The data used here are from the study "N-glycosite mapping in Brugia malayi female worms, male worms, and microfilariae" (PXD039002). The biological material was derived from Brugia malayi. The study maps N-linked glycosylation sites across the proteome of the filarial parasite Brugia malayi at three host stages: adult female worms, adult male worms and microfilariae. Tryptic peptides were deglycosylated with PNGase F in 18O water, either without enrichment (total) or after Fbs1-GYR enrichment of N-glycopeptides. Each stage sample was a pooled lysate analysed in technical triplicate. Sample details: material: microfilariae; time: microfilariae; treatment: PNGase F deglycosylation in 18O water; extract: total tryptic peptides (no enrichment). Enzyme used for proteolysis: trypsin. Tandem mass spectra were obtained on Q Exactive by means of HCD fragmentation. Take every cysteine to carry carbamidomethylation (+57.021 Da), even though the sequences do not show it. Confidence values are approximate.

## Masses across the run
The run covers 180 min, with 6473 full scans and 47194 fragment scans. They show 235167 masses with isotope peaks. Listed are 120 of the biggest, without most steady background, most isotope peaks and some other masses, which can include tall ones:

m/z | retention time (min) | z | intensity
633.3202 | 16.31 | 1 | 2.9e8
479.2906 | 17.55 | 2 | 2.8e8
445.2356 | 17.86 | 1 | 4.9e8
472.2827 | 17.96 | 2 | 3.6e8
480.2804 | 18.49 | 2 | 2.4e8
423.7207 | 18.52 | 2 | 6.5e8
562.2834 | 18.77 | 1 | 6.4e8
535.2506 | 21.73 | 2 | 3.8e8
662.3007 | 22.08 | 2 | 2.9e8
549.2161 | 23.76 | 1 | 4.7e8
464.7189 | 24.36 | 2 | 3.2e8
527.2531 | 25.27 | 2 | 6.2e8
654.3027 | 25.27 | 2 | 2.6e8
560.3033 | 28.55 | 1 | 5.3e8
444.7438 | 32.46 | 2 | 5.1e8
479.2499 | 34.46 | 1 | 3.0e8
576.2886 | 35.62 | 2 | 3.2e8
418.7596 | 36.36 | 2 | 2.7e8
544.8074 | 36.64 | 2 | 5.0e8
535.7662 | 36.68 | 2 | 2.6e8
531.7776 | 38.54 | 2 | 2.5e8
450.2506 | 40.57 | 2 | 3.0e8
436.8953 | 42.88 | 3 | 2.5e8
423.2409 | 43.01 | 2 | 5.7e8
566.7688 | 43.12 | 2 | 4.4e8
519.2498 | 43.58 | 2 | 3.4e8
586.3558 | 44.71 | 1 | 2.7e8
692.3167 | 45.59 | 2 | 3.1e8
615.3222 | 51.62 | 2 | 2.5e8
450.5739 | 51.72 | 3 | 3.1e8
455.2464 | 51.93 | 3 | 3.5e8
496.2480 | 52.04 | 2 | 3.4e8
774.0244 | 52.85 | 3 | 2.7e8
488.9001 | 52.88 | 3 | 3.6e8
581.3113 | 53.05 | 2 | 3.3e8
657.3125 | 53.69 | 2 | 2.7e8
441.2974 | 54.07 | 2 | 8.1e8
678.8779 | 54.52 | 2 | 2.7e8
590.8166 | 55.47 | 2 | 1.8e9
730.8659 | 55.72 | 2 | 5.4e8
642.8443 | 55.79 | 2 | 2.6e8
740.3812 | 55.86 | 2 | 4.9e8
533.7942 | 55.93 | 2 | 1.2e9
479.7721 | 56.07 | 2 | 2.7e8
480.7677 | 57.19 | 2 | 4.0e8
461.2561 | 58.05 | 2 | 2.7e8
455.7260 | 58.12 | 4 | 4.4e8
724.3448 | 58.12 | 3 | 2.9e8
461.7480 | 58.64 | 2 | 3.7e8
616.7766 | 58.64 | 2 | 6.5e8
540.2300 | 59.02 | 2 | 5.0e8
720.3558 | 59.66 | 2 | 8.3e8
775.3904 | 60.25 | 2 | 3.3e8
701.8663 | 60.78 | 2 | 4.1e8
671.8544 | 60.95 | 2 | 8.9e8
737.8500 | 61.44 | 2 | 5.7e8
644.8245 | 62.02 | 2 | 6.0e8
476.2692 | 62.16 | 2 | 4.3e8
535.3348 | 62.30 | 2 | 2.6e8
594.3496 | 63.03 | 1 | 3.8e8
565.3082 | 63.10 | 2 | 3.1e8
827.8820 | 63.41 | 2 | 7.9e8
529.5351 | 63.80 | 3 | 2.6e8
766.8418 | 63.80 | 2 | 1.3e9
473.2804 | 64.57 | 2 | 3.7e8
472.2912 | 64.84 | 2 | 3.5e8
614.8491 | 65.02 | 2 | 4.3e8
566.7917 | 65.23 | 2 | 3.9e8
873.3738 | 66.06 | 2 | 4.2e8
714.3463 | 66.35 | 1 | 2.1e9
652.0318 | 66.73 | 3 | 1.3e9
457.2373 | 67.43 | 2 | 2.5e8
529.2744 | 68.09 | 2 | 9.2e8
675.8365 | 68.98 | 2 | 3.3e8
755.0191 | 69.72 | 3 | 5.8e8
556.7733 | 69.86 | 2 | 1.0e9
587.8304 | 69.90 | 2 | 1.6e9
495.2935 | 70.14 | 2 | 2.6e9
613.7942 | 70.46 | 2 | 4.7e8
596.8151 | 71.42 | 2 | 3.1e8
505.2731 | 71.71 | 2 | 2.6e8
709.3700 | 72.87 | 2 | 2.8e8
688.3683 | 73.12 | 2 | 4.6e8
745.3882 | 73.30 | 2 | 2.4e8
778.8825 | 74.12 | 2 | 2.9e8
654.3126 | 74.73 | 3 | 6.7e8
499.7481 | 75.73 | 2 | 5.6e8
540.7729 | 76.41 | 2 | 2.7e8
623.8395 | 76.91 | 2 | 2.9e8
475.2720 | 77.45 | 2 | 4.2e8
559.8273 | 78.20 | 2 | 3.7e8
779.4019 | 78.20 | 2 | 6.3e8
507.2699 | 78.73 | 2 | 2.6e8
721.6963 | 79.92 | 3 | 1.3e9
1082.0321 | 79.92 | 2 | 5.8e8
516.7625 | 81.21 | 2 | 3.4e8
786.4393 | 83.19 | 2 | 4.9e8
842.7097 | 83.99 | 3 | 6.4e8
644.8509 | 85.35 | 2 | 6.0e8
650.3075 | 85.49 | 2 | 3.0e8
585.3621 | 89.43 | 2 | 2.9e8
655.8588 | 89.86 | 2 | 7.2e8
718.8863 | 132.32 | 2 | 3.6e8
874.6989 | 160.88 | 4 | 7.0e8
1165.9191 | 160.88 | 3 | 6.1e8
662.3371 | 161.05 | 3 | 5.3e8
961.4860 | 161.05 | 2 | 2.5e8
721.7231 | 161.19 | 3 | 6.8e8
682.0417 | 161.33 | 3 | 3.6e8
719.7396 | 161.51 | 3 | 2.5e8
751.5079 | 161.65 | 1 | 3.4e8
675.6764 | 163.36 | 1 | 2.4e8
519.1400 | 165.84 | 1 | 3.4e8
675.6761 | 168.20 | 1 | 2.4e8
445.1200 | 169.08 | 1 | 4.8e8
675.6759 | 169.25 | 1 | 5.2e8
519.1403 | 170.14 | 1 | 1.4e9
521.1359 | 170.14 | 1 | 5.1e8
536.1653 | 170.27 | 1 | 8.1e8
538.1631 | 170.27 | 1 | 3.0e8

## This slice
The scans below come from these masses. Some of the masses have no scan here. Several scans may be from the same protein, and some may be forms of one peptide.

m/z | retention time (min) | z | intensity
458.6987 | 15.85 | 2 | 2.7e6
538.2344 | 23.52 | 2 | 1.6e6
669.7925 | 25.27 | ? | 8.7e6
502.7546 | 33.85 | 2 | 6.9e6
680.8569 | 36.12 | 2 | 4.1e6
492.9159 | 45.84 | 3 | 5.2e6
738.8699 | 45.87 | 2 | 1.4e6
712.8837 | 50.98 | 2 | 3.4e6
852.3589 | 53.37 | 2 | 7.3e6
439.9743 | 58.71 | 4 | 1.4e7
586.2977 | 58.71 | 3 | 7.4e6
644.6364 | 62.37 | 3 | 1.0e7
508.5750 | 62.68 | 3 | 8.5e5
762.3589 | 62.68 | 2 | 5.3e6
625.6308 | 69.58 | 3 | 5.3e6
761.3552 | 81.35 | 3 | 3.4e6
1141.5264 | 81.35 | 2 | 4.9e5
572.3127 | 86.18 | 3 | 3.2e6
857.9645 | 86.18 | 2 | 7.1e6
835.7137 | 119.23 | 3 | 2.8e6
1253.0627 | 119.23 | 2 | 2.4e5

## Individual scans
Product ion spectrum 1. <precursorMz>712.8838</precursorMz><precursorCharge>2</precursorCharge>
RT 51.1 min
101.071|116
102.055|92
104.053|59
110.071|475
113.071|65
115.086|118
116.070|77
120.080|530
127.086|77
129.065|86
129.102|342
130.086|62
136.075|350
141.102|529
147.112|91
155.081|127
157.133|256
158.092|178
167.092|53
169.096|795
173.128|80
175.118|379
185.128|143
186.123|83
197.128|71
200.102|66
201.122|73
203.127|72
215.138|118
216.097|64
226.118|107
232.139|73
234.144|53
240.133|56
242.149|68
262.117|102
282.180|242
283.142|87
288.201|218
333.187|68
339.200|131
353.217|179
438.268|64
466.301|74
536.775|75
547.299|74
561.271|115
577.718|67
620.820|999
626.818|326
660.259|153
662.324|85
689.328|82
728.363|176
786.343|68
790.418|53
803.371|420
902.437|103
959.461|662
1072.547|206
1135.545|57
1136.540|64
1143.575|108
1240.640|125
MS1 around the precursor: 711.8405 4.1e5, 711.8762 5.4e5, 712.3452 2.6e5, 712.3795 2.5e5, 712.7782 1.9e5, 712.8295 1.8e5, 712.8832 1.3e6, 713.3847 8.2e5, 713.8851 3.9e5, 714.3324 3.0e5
First choice: ALPALGVNQNNTGR, probability 99%
Source protein: RRM domain-containing protein (Bma-cfim-2, A0A4E9FZZ7)
Matched peaks: y1 175.118, y2 232.139, y3 333.187, y5 561.271, y6 689.328, y7 803.371, y8 902.437, y9 959.461, y10 1072.547, y10^2+ 536.775, y11 1143.575, y12 1240.640, y12^2+ 620.820, b2 185.128, b3 282.180, b4 353.217, b5 466.301, y1-NH3 158.092, y7-NH3 786.343, a2 157.133, internal-PA-CO 141.102, internal-PA 169.096, internal-NT 216.097, internal-ALG 242.149, internal-PALG 339.200, internal-PALGV 438.268, Q immonium 101.071

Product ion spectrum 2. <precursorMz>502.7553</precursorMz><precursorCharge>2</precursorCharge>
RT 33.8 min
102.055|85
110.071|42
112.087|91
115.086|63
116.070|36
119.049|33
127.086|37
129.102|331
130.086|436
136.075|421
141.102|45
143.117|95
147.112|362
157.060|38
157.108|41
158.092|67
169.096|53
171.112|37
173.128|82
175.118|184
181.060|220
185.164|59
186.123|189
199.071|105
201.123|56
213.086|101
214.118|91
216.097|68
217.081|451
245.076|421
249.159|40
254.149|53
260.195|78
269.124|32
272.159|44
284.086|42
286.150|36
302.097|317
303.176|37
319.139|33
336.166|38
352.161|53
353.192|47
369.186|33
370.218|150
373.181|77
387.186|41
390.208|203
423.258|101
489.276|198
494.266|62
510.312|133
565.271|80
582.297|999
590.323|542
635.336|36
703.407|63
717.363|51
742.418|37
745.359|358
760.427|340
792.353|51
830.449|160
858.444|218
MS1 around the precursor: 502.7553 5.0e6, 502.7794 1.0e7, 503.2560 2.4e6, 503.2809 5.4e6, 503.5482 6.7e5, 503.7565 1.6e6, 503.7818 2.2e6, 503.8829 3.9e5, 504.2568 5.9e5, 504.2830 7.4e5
First choice: DEGLTVSQR, probability 99%
Source protein: Uncharacterized protein (Bma-gei-15, A0A4E9ER22)
Matched peaks: y1 175.118, y2 303.176, y3 390.208, y4 489.276, y5 590.323, y6 703.407, y7 760.427, b2 245.076, b3 302.097, y1-H2O 157.108, y1-NH3 158.092, y2-NH3 286.150, y3-NH3 373.181, y7-H2O 742.418, b3-H2O 284.086, a2 217.081, internal-GLT-H2O 254.149, internal-GLT 272.159, E immonium 102.055, R-NH3 immonium 112.087

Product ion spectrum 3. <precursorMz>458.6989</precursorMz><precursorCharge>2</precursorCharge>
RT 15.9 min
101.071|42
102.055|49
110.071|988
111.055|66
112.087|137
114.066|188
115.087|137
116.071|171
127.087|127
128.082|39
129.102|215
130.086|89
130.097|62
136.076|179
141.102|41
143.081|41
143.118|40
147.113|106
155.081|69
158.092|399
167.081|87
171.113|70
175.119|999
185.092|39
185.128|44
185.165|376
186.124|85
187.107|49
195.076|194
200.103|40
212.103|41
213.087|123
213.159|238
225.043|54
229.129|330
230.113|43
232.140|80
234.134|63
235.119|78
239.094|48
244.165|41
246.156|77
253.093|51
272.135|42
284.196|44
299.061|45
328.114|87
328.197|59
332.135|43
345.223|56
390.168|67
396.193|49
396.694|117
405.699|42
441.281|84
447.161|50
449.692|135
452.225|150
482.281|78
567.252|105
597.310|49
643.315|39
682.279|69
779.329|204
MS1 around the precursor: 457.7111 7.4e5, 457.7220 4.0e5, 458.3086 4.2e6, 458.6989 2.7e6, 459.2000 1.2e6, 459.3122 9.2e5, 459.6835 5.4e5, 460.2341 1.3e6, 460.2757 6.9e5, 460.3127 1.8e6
First choice: HPDDYNR, probability 85%
Source protein: Uncharacterized protein (Bma-gei-15, A0A4E9ER22)
Matched peaks: y1 175.119, y3 452.225, y4 567.252, y5 682.279, y6 779.329, y6^2+ 390.168, b2 235.119, y1-NH3 158.092, y2-NH3 272.135, b3-H2O 332.135, b4-H2O 447.161, precursor-H2O^2+ 449.692, internal-PD-CO 185.092, internal-PD 213.087, internal-PDD 328.114, H immonium 110.071, R-NH3 immonium 112.087, Y immonium 136.076

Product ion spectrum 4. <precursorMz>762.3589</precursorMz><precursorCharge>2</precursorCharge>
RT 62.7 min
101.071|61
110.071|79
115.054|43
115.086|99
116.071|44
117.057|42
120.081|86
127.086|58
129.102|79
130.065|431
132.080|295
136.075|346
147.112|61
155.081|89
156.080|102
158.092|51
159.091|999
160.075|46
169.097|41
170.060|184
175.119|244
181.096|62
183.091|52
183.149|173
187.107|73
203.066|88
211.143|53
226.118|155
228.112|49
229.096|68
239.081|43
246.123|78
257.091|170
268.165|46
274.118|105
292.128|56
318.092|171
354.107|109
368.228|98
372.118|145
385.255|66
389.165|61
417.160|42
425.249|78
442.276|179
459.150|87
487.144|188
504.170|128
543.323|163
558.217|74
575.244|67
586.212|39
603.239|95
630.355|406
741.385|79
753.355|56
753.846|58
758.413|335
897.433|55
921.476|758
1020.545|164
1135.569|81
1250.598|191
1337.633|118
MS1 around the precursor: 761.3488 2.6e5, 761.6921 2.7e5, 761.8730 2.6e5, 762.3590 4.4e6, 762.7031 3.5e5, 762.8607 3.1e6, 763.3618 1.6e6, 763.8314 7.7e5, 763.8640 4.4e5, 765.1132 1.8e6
First choice: WSDDVYQSTGPIR, probability 99%
Source protein: Uncharacterized protein (Bma-gei-15, A0A4E9ER22)
Matched peaks: y1 175.119, y3 385.255, y4 442.276, y5 543.323, y6 630.355, y7 758.413, y8 921.476, y9 1020.545, y10 1135.569, y11 1250.598, y12 1337.633, b2 274.118, b4 504.170, b5 603.239, y1-NH3 158.092, y3-NH3 368.228, y4-NH3 425.249, y7-NH3 741.385, a2 246.123, a5 575.244, precursor-H2O^2+ 753.355, precursor-NH3^2+ 753.846, internal-GP-CO 127.086, internal-GP 155.081, internal-PI-CO 183.149, internal-SD 203.066, internal-PI 211.143, internal-GPI 268.165, internal-YQ 292.128, internal-SDD 318.092, internal-SDDV 417.160, Q immonium 101.071, Y immonium 136.075, W immonium 159.091

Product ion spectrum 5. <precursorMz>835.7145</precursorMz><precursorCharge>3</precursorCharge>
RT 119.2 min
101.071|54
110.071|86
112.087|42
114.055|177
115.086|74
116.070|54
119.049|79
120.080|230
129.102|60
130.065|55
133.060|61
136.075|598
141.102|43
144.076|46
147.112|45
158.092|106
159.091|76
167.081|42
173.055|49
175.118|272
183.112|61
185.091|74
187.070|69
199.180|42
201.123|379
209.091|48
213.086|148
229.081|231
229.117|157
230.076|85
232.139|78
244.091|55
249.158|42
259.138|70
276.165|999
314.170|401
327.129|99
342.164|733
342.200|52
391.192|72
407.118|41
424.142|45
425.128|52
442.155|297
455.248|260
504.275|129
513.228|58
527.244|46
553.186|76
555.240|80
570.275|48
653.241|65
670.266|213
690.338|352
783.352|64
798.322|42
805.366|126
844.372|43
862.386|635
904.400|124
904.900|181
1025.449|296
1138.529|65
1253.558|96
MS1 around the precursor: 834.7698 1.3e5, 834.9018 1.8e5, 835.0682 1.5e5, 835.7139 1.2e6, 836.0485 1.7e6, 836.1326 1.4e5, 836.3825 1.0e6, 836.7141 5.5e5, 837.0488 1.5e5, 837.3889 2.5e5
First choice: [Acetyl]-ADILDQPDNDLDLYGDGELDTR, probability 99%
Source protein: RRM domain-containing protein (Bma-cfim-2, A0A4E9FZZ7)
Matched peaks: y1 175.118, y2 276.165, y3 391.192, y4 504.275, y6 690.338, y7 805.366, y8 862.386, y9 1025.449, y9^2+ 513.228, y10 1138.529, y11 1253.558, y16^2+ 904.400, b1 114.055, b2 229.081, b3 342.164, b4 455.248, b5 570.275, y1-NH3 158.092, y2-NH3 259.138, y8-H2O 844.372, a3 314.170, internal-GD 173.055, internal-PD-CO 185.091, internal-GE 187.070, internal-DI-CO 201.123, internal-PD 213.086, internal-DI 229.117, internal-DN 230.076, internal-DQ 244.091, internal-PDN 327.129, internal-DIL 342.200, internal-PDND 442.155, internal-PDNDL 555.240, internal-PDNDLD 670.266, Q immonium 101.071, R-NH3 immonium 112.087, Y immonium 136.075, y16^2+ iso1 904.900

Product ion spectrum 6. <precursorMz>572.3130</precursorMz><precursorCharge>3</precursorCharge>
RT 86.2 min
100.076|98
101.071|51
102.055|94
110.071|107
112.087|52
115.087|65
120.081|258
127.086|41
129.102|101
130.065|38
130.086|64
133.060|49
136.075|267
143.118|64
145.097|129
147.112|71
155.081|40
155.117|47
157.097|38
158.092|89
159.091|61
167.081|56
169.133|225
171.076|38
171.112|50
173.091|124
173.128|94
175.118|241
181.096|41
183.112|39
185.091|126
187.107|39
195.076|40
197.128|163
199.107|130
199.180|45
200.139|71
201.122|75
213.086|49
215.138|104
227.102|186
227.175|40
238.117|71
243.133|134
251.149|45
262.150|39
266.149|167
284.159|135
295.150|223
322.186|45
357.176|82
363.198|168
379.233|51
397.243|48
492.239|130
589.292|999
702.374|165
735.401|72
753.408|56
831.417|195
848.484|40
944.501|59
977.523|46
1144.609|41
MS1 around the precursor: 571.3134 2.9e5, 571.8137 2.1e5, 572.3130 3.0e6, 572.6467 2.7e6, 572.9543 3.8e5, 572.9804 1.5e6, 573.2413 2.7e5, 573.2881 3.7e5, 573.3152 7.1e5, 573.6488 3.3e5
First choice: ATTTPVSILEIPETSR, probability 99%
Source protein: Uncharacterized protein (Bma-gei-15, A0A4E9ER22)
Matched peaks: y1 175.118, y2 262.150, y3 363.198, y4 492.239, y5 589.292, y5^2+ 295.150, y6 702.374, y7 831.417, y8 944.501, y10 1144.609, b2 173.091, y1-NH3 158.092, b2-H2O 155.081, b4-H2O 357.176, b8-H2O 753.408, a2 145.097, internal-PV-CO 169.133, internal-TP-CO 171.112, internal-SI-CO 173.128, internal-TP-H2O 181.096, internal-SI-H2O 183.112, internal-VS 187.107, internal-PV 197.128, internal-TP 199.107, internal-IL-CO 199.180, internal-SI 201.122, internal-LE-CO 215.138, internal-PE 227.102, internal-IL 227.175, internal-LE 243.133, internal-PVS-H2O 266.149, internal-PVS 284.159, internal-PVSI 397.243, E immonium 102.055, R-NH3 immonium 112.087

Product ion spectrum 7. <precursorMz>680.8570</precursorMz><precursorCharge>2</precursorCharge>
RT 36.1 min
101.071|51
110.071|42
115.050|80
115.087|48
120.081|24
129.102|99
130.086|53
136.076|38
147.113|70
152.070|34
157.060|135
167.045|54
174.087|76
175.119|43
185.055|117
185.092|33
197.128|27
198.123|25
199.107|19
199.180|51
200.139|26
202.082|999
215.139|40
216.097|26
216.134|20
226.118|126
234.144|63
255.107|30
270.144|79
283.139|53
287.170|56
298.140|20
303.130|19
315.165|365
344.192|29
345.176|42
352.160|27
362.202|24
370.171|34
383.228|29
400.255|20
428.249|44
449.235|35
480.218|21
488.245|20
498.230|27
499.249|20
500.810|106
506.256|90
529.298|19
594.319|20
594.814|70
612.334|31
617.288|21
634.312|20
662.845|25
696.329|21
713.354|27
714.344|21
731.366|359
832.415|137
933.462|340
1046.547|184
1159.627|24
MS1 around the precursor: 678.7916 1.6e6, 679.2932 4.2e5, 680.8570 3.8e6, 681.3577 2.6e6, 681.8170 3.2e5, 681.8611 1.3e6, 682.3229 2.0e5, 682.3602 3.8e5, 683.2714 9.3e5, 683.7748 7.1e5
First choice: SNIITTPQGSQSK, probability 99%
Source protein: RRM domain-containing protein (Bma-cfim-2, A0A4E9FZZ7)
Matched peaks: y1 147.113, y2 234.144, y3 362.202, y4 449.235, y5 506.256, y6 634.312, y7 731.366, y8 832.415, y9 933.462, y10 1046.547, y11 1159.627, b2 202.082, b3 315.165, b4 428.249, b5 529.298, y1-H2O 129.102, y1-NH3 130.086, y2-H2O 216.134, y3-H2O 344.192, y3-NH3 345.176, y5-H2O 488.245, y6-NH3 617.288, y7-H2O 713.354, y7-NH3 714.344, b2-NH3 185.055, b3-NH3 298.140, b6-H2O 612.334, a2 174.087, a3 287.170, a4 400.255, internal-IT-H2O 197.128, internal-PQ-CO 198.123, internal-TP 199.107, internal-IT 215.139, internal-SQ 216.097, internal-PQ 226.118, internal-PQG 283.139, internal-SQS 303.130, internal-PQGS 370.171, internal-PQGSQ 498.230, Q immonium 101.071

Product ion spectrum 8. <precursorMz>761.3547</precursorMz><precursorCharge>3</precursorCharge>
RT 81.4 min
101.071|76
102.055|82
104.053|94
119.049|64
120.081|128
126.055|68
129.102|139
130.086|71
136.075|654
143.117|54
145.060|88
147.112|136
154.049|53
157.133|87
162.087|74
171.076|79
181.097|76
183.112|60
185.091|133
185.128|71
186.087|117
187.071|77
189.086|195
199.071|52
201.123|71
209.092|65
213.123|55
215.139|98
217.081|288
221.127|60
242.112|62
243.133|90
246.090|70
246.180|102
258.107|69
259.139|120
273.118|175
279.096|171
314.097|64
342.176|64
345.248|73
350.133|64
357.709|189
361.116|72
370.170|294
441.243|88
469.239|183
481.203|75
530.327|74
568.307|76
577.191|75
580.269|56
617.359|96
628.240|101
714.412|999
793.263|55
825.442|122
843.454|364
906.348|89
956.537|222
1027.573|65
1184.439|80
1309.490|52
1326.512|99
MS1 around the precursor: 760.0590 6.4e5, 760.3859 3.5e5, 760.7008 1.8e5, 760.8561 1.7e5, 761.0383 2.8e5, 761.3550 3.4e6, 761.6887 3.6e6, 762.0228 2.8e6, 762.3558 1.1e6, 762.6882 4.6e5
First choice: SEMNDTDLYDAAIEPSGQVVK, probability 99%
Source protein: RRM domain-containing protein (Bma-cfim-2, A0A4E9FZZ7)
Matched peaks: y1 147.112, y2 246.180, y3 345.248, y5 530.327, y6 617.359, y7 714.412, y7^2+ 357.709, y8 843.454, y9 956.537, y10 1027.573, b2 217.081, b5 577.191, b7 793.263, b8 906.348, b10 1184.439, b12 1326.512, y1-H2O 129.102, y1-NH3 130.086, y8-H2O 825.442, b2-H2O 199.071, b12-NH3 1309.490, a2 189.086, internal-SG 145.060, internal-AI-CO 157.133, internal-PS 185.091, internal-AI 185.128, internal-GQ 186.087, internal-DA 187.071, internal-IE-CO 215.139, internal-PSG 242.112, internal-IE 243.133, internal-MN 246.090, internal-DAA 258.107, internal-SGQ 273.118, internal-YD 279.096, internal-YDA 350.133, internal-MND 361.116, internal-PSGQ 370.170, internal-PSGQV 469.239, internal-PSGQVV 568.307, Q immonium 101.071, E immonium 102.055, M immonium 104.053, Y immonium 136.075

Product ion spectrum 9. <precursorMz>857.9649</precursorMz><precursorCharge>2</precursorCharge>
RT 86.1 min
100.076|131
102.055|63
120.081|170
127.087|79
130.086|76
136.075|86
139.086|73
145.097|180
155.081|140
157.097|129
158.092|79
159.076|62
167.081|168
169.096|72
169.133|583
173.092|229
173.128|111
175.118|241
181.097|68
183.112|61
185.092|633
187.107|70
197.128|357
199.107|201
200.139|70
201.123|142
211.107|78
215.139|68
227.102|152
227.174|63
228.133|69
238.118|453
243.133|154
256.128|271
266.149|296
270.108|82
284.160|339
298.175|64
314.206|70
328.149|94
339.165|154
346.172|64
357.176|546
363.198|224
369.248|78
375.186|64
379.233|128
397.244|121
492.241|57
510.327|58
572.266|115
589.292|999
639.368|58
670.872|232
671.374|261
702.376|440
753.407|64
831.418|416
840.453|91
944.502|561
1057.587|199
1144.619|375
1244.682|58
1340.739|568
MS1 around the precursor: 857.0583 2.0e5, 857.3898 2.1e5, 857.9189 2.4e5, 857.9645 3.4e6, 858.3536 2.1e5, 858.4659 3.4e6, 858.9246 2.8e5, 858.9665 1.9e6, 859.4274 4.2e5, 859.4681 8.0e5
Same neutral mass as scan 6, in a different charge state and at about the same time. Shared peaks include scan 6's y1, y3, y4, y5, y6, y7, y8 and y10.
First choice: ATTTPVSILEIPETSR, probability 99%
Source protein: Uncharacterized protein (Bma-gei-15, A0A4E9ER22)
Matched peaks: y1 175.118, y3 363.198, y4 492.241, y5 589.292, y6 702.376, y7 831.418, y8 944.502, y9 1057.587, y10 1144.619, y12 1340.739, y12^2+ 670.872, b2 173.092, b4 375.186, y1-NH3 158.092, y3-NH3 346.172, y5-NH3 572.266, b2-H2O 155.081, b3-H2O 256.128, b4-H2O 357.176, b8-H2O 753.407, a2 145.097, internal-VS-H2O 169.096, internal-PV-CO 169.133, internal-SI-CO 173.128, internal-TP-H2O 181.097, internal-SI-H2O 183.112, internal-VS 187.107, internal-PV 197.128, internal-TP 199.107, internal-SI 201.123, internal-LE-CO 215.139, internal-PE 227.102, internal-IL 227.174, internal-LE 243.133, internal-PVS-H2O 266.149, internal-PVS 284.160, internal-TPV 298.175, internal-SIL 314.206, internal-PET 328.149, internal-PVSI 397.244, internal-PVSIL 510.327, internal-PVSILE 639.368, E immonium 102.055, y12^2+ iso1 671.374

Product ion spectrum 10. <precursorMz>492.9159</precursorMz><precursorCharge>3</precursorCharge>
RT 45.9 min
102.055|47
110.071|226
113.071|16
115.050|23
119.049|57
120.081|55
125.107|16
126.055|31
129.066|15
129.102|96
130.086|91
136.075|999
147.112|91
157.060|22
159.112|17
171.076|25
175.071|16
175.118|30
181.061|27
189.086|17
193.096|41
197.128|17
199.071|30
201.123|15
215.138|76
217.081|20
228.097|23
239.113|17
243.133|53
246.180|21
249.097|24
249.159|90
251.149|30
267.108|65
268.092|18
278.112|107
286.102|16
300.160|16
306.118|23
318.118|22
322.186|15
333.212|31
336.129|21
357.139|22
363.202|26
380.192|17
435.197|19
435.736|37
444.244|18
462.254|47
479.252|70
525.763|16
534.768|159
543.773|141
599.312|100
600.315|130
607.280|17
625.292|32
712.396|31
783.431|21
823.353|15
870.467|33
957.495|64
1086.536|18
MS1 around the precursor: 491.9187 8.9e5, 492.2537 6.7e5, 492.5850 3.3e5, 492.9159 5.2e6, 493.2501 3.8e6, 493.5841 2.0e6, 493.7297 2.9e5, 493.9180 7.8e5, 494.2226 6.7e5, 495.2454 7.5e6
First choice: GGYIESSALHESVK, probability 99%
Source protein: Uncharacterized protein (Bma-gei-15, A0A4E9ER22)
Matched peaks: y1 147.112, y2 246.180, y3 333.212, y4 462.254, y5 599.312, y5^2+ 300.160, y6 712.396, y7 783.431, y8 870.467, y8^2+ 435.736, y9 957.495, y9^2+ 479.252, y10 1086.536, y10^2+ 543.773, y11^2+ 600.315, b2 115.050, b3 278.112, y1-H2O 129.102, y1-NH3 130.086, y4-H2O 444.244, y10-H2O^2+ 534.768, internal-SS-H2O 157.060, internal-SS 175.071, internal-ES-CO 189.086, internal-ES-H2O 199.071, internal-IE-CO 215.138, internal-ES 217.081, internal-HE-CO 239.113, internal-IE 243.133, internal-HE-H2O 249.097, internal-LH 251.149, internal-HE 267.108, internal-ALH 322.186, internal-LHE 380.192, E immonium 102.055, H immonium 110.071, Y immonium 136.075

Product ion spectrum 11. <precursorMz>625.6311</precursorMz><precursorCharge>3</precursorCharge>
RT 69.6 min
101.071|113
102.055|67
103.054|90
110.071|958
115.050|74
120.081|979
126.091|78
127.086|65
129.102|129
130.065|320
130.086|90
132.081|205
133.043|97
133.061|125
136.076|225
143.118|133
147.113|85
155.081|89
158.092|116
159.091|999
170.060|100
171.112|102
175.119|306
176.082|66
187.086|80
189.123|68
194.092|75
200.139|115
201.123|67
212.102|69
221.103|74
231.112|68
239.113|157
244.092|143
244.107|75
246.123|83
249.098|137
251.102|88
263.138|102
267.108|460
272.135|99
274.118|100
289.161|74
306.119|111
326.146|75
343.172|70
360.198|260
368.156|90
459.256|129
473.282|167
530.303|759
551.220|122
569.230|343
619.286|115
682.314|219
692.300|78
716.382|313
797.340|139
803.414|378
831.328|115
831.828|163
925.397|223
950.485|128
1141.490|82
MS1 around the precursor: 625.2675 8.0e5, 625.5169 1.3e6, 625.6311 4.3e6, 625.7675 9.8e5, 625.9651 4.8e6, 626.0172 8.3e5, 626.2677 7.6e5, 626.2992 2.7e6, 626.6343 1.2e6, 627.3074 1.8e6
First choice: HETSNIDQFSWGIANR, probability 99%
Source protein: glutamine synthetase (Bm13752, A0A4E9F1V3)
Matched peaks: y1 175.119, y2 289.161, y3 360.198, y4 473.282, y5 530.303, y6 716.382, y7 803.414, y8 950.485, b2 267.108, b3 368.156, b5 569.230, b6 682.314, b7 797.340, b8 925.397, y1-NH3 158.092, y2-NH3 272.135, y3-NH3 343.172, b2-H2O 249.098, b5-H2O 551.220, b10-H2O 1141.490, a2 239.113, internal-GI-CO 143.118, internal-GI 171.112, internal-DQ 244.092, internal-WG 244.107, internal-SW-CO 246.123, internal-SW 274.118, Q immonium 101.071, E immonium 102.055, H immonium 110.071, F immonium 120.081, W immonium 159.091

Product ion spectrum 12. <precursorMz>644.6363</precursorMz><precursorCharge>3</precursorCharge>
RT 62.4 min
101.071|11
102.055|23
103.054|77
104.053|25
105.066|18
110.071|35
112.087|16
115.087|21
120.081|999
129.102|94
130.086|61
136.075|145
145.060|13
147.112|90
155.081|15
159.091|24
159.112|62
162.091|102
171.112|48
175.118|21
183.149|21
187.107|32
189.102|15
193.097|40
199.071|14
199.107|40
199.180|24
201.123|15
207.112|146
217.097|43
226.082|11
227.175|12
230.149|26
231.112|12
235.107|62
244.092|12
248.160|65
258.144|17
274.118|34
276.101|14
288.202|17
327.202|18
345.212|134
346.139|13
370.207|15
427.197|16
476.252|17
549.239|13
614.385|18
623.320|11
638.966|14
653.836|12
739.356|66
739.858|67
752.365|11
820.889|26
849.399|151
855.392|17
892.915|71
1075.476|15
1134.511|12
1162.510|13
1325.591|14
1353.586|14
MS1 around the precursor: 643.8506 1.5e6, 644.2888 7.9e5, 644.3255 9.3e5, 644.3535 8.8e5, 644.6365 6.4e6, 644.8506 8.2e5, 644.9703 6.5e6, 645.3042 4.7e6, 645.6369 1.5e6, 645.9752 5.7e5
First choice: FSGYGDRPGSGVEFMPTK, probability 99%
Source protein: Uncharacterized protein (Bma-gei-15, A0A4E9ER22)
Matched peaks: y1 147.112, y2 248.160, y3 345.212, y4 476.252, y5 623.320, y6 752.365, y14^2+ 739.356, y15^2+ 820.889, y16^2+ 849.399, y17^2+ 892.915, b2 235.107, y1-H2O 129.102, y1-NH3 130.086, y2-H2O 230.149, y3-H2O 327.202, b2-H2O 217.097, b3-H2O 274.118, a2 207.112, internal-SG 145.060, internal-PG 155.081, internal-PT-CO 171.112, internal-PT 199.107, E immonium 102.055, M immonium 104.053, R-NH3 immonium 112.087, F immonium 120.081, Y immonium 136.075, y14^2+ iso1 739.858

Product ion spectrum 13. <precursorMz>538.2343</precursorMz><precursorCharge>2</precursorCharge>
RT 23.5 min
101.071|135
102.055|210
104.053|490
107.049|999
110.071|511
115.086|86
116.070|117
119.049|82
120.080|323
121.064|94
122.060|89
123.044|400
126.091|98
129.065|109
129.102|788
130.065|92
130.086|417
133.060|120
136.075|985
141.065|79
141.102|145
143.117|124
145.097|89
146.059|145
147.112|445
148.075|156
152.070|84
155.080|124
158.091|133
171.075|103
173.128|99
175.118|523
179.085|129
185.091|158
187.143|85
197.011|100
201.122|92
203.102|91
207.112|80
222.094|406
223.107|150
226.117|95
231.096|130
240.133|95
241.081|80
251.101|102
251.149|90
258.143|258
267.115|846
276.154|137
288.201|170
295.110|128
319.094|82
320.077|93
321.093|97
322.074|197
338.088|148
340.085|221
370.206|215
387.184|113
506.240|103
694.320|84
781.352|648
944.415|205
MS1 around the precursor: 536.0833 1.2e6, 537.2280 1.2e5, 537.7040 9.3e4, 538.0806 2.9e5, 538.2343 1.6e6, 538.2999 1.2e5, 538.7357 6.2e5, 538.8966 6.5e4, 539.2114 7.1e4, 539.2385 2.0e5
First choice: MYSSTTEEK, probability 99%
Source protein: Uncharacterized protein (Bma-gei-15, A0A4E9ER22)
Matched peaks: y1 147.112, y2 276.154, y4 506.240, y6 694.320, y7 781.352, y8 944.415, b2 295.110, y1-H2O 129.102, y1-NH3 130.086, y2-H2O 258.143, y3-H2O 387.184, a2 267.115, E immonium 102.055, M immonium 104.053, Y immonium 136.075

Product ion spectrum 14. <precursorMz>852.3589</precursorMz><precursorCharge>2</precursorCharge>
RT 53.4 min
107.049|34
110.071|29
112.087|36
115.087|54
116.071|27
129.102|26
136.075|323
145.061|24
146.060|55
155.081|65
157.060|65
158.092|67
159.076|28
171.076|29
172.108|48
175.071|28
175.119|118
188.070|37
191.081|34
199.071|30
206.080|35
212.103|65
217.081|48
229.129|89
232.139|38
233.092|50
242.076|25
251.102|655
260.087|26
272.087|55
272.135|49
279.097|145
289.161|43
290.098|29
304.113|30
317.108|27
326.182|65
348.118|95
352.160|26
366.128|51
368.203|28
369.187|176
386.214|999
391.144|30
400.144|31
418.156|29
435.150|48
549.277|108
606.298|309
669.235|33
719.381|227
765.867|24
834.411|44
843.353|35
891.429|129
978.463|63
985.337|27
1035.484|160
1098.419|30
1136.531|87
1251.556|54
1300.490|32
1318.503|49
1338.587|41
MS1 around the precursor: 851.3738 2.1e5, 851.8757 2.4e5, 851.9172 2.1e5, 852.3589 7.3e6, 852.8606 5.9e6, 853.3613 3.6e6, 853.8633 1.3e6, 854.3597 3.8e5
First choice: DYSSDTGSGDIGYPGGR, probability 99%
Source protein: Uncharacterized protein (Bma-gei-15, A0A4E9ER22)
Matched peaks: y1 175.119, y2 232.139, y3 289.161, y4 386.214, y5 549.277, y6 606.298, y7 719.381, y8 834.411, y9 891.429, y10 978.463, y11 1035.484, y12 1136.531, y13 1251.556, y14 1338.587, b2 279.097, b3 366.128, b6 669.235, b10 985.337, b11 1098.419, b13 1318.503, y1-NH3 158.092, y3-NH3 272.135, y4-H2O 368.203, y4-NH3 369.187, b3-H2O 348.118, b4-H2O 435.150, b13-H2O 1300.490, a2 251.102, precursor-H2O^2+ 843.353, internal-GS 145.061, internal-PG 155.081, internal-SS-H2O 157.060, internal-TG 159.076, internal-SS 175.071, internal-DT-H2O 199.071, internal-PGG 212.103, internal-DT 217.081, internal-SGD-H2O 242.076, internal-SGD 260.087, internal-SSD-H2O 272.087, internal-SSD 290.098, internal-SDT 304.113, internal-GSGD 317.108, internal-SSDT 391.144, R-NH3 immonium 112.087, Y immonium 136.075

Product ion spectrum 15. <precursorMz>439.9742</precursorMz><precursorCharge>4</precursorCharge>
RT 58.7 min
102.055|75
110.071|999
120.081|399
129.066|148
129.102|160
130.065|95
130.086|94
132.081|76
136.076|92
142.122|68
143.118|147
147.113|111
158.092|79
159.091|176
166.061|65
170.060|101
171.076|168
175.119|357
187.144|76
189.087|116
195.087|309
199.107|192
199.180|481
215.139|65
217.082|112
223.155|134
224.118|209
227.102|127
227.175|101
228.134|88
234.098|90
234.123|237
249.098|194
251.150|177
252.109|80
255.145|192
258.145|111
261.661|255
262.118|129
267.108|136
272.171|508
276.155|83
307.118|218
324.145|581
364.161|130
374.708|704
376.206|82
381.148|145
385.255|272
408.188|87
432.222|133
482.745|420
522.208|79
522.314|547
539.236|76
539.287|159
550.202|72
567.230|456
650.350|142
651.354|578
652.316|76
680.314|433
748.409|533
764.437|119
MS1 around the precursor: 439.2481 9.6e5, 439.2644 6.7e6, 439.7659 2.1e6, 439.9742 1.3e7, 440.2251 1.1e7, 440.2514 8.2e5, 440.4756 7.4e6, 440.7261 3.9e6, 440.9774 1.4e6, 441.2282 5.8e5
First choice: WHGGEIITDPEHLPR, probability 99%
Source protein: Uncharacterized protein (Bma-gei-15, A0A4E9ER22)
Matched peaks: y1 175.119, y2 272.171, y3 385.255, y4 522.314, y4^2+ 261.661, y5 651.354, y6 748.409, y6^2+ 374.708, y7^2+ 432.222, y8^2+ 482.745, y9^2+ 539.287, b2 324.145, b5 567.230, b6 680.314, y1-NH3 158.092, y2-NH3 255.145, a5 539.236, a6 652.316, internal-IT-CO 187.144, internal-TD-CO 189.087, internal-HG 195.087, internal-PE-CO 199.107, internal-II-CO 199.180, internal-IT 215.139, internal-TD 217.082, internal-HL-CO 223.155, internal-PE 227.102, internal-II 227.175, internal-EH-H2O 249.098, internal-HL 251.150, internal-HGG 252.109, internal-EH 267.108, internal-PEH 364.161, internal-HGGE 381.148, E immonium 102.055, H immonium 110.071, W immonium 159.091

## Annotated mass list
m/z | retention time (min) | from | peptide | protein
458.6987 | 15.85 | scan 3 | HPDDYNR | Bma-gei-15
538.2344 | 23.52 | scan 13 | MYSSTTEEK | Bma-gei-15
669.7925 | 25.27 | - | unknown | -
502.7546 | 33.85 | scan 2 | DEGLTVSQR | Bma-gei-15
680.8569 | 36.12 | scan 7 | SNIITTPQGSQSK | Bma-cfim-2
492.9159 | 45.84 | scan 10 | GGYIESSALHESVK | Bma-gei-15
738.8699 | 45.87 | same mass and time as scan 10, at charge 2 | GGYIESSALHESVK | Bma-gei-15
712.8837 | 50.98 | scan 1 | ALPALGVNQNNTGR | Bma-cfim-2
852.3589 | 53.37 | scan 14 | DYSSDTGSGDIGYPGGR | Bma-gei-15
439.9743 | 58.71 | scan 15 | WHGGEIITDPEHLPR | Bma-gei-15
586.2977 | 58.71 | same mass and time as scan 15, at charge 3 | WHGGEIITDPEHLPR | Bma-gei-15
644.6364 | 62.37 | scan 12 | FSGYGDRPGSGVEFMPTK | Bma-gei-15
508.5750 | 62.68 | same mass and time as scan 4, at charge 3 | WSDDVYQSTGPIR | Bma-gei-15
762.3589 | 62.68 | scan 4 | WSDDVYQSTGPIR | Bma-gei-15
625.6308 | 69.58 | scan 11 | HETSNIDQFSWGIANR | glutamine synthetase (A0A4E9F1V3)
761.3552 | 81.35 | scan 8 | SEMNDTDLYDAAIEPSGQVVK | Bma-cfim-2
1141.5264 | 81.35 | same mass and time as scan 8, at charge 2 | SEMNDTDLYDAAIEPSGQVVK | Bma-cfim-2
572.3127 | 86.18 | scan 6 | ATTTPVSILEIPETSR | Bma-gei-15
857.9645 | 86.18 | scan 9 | ATTTPVSILEIPETSR | Bma-gei-15
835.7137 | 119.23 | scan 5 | [Acetyl]-ADILDQPDNDLDLYGDGELDTR | Bma-cfim-2
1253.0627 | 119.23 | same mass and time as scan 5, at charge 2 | [Acetyl]-ADILDQPDNDLDLYGDGELDTR | Bma-cfim-2

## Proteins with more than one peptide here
- Scans 1, 5, 7 and 8: 4 peptides of RRM domain-containing protein (Bma-cfim-2, A0A4E9FZZ7). These scans cover residues 2-23, 61-81 and 89-115 of its 584 residues.
- Scans 2, 3, 4, 6, 9, 10, 12, 13, 14 and 15: 9 peptides of Uncharacterized protein (Bma-gei-15, A0A4E9ER22). These scans cover residues 89-101, 176-182, 205-237, 378-408, 434-449, 454-462 and 487-495 of its 553 residues.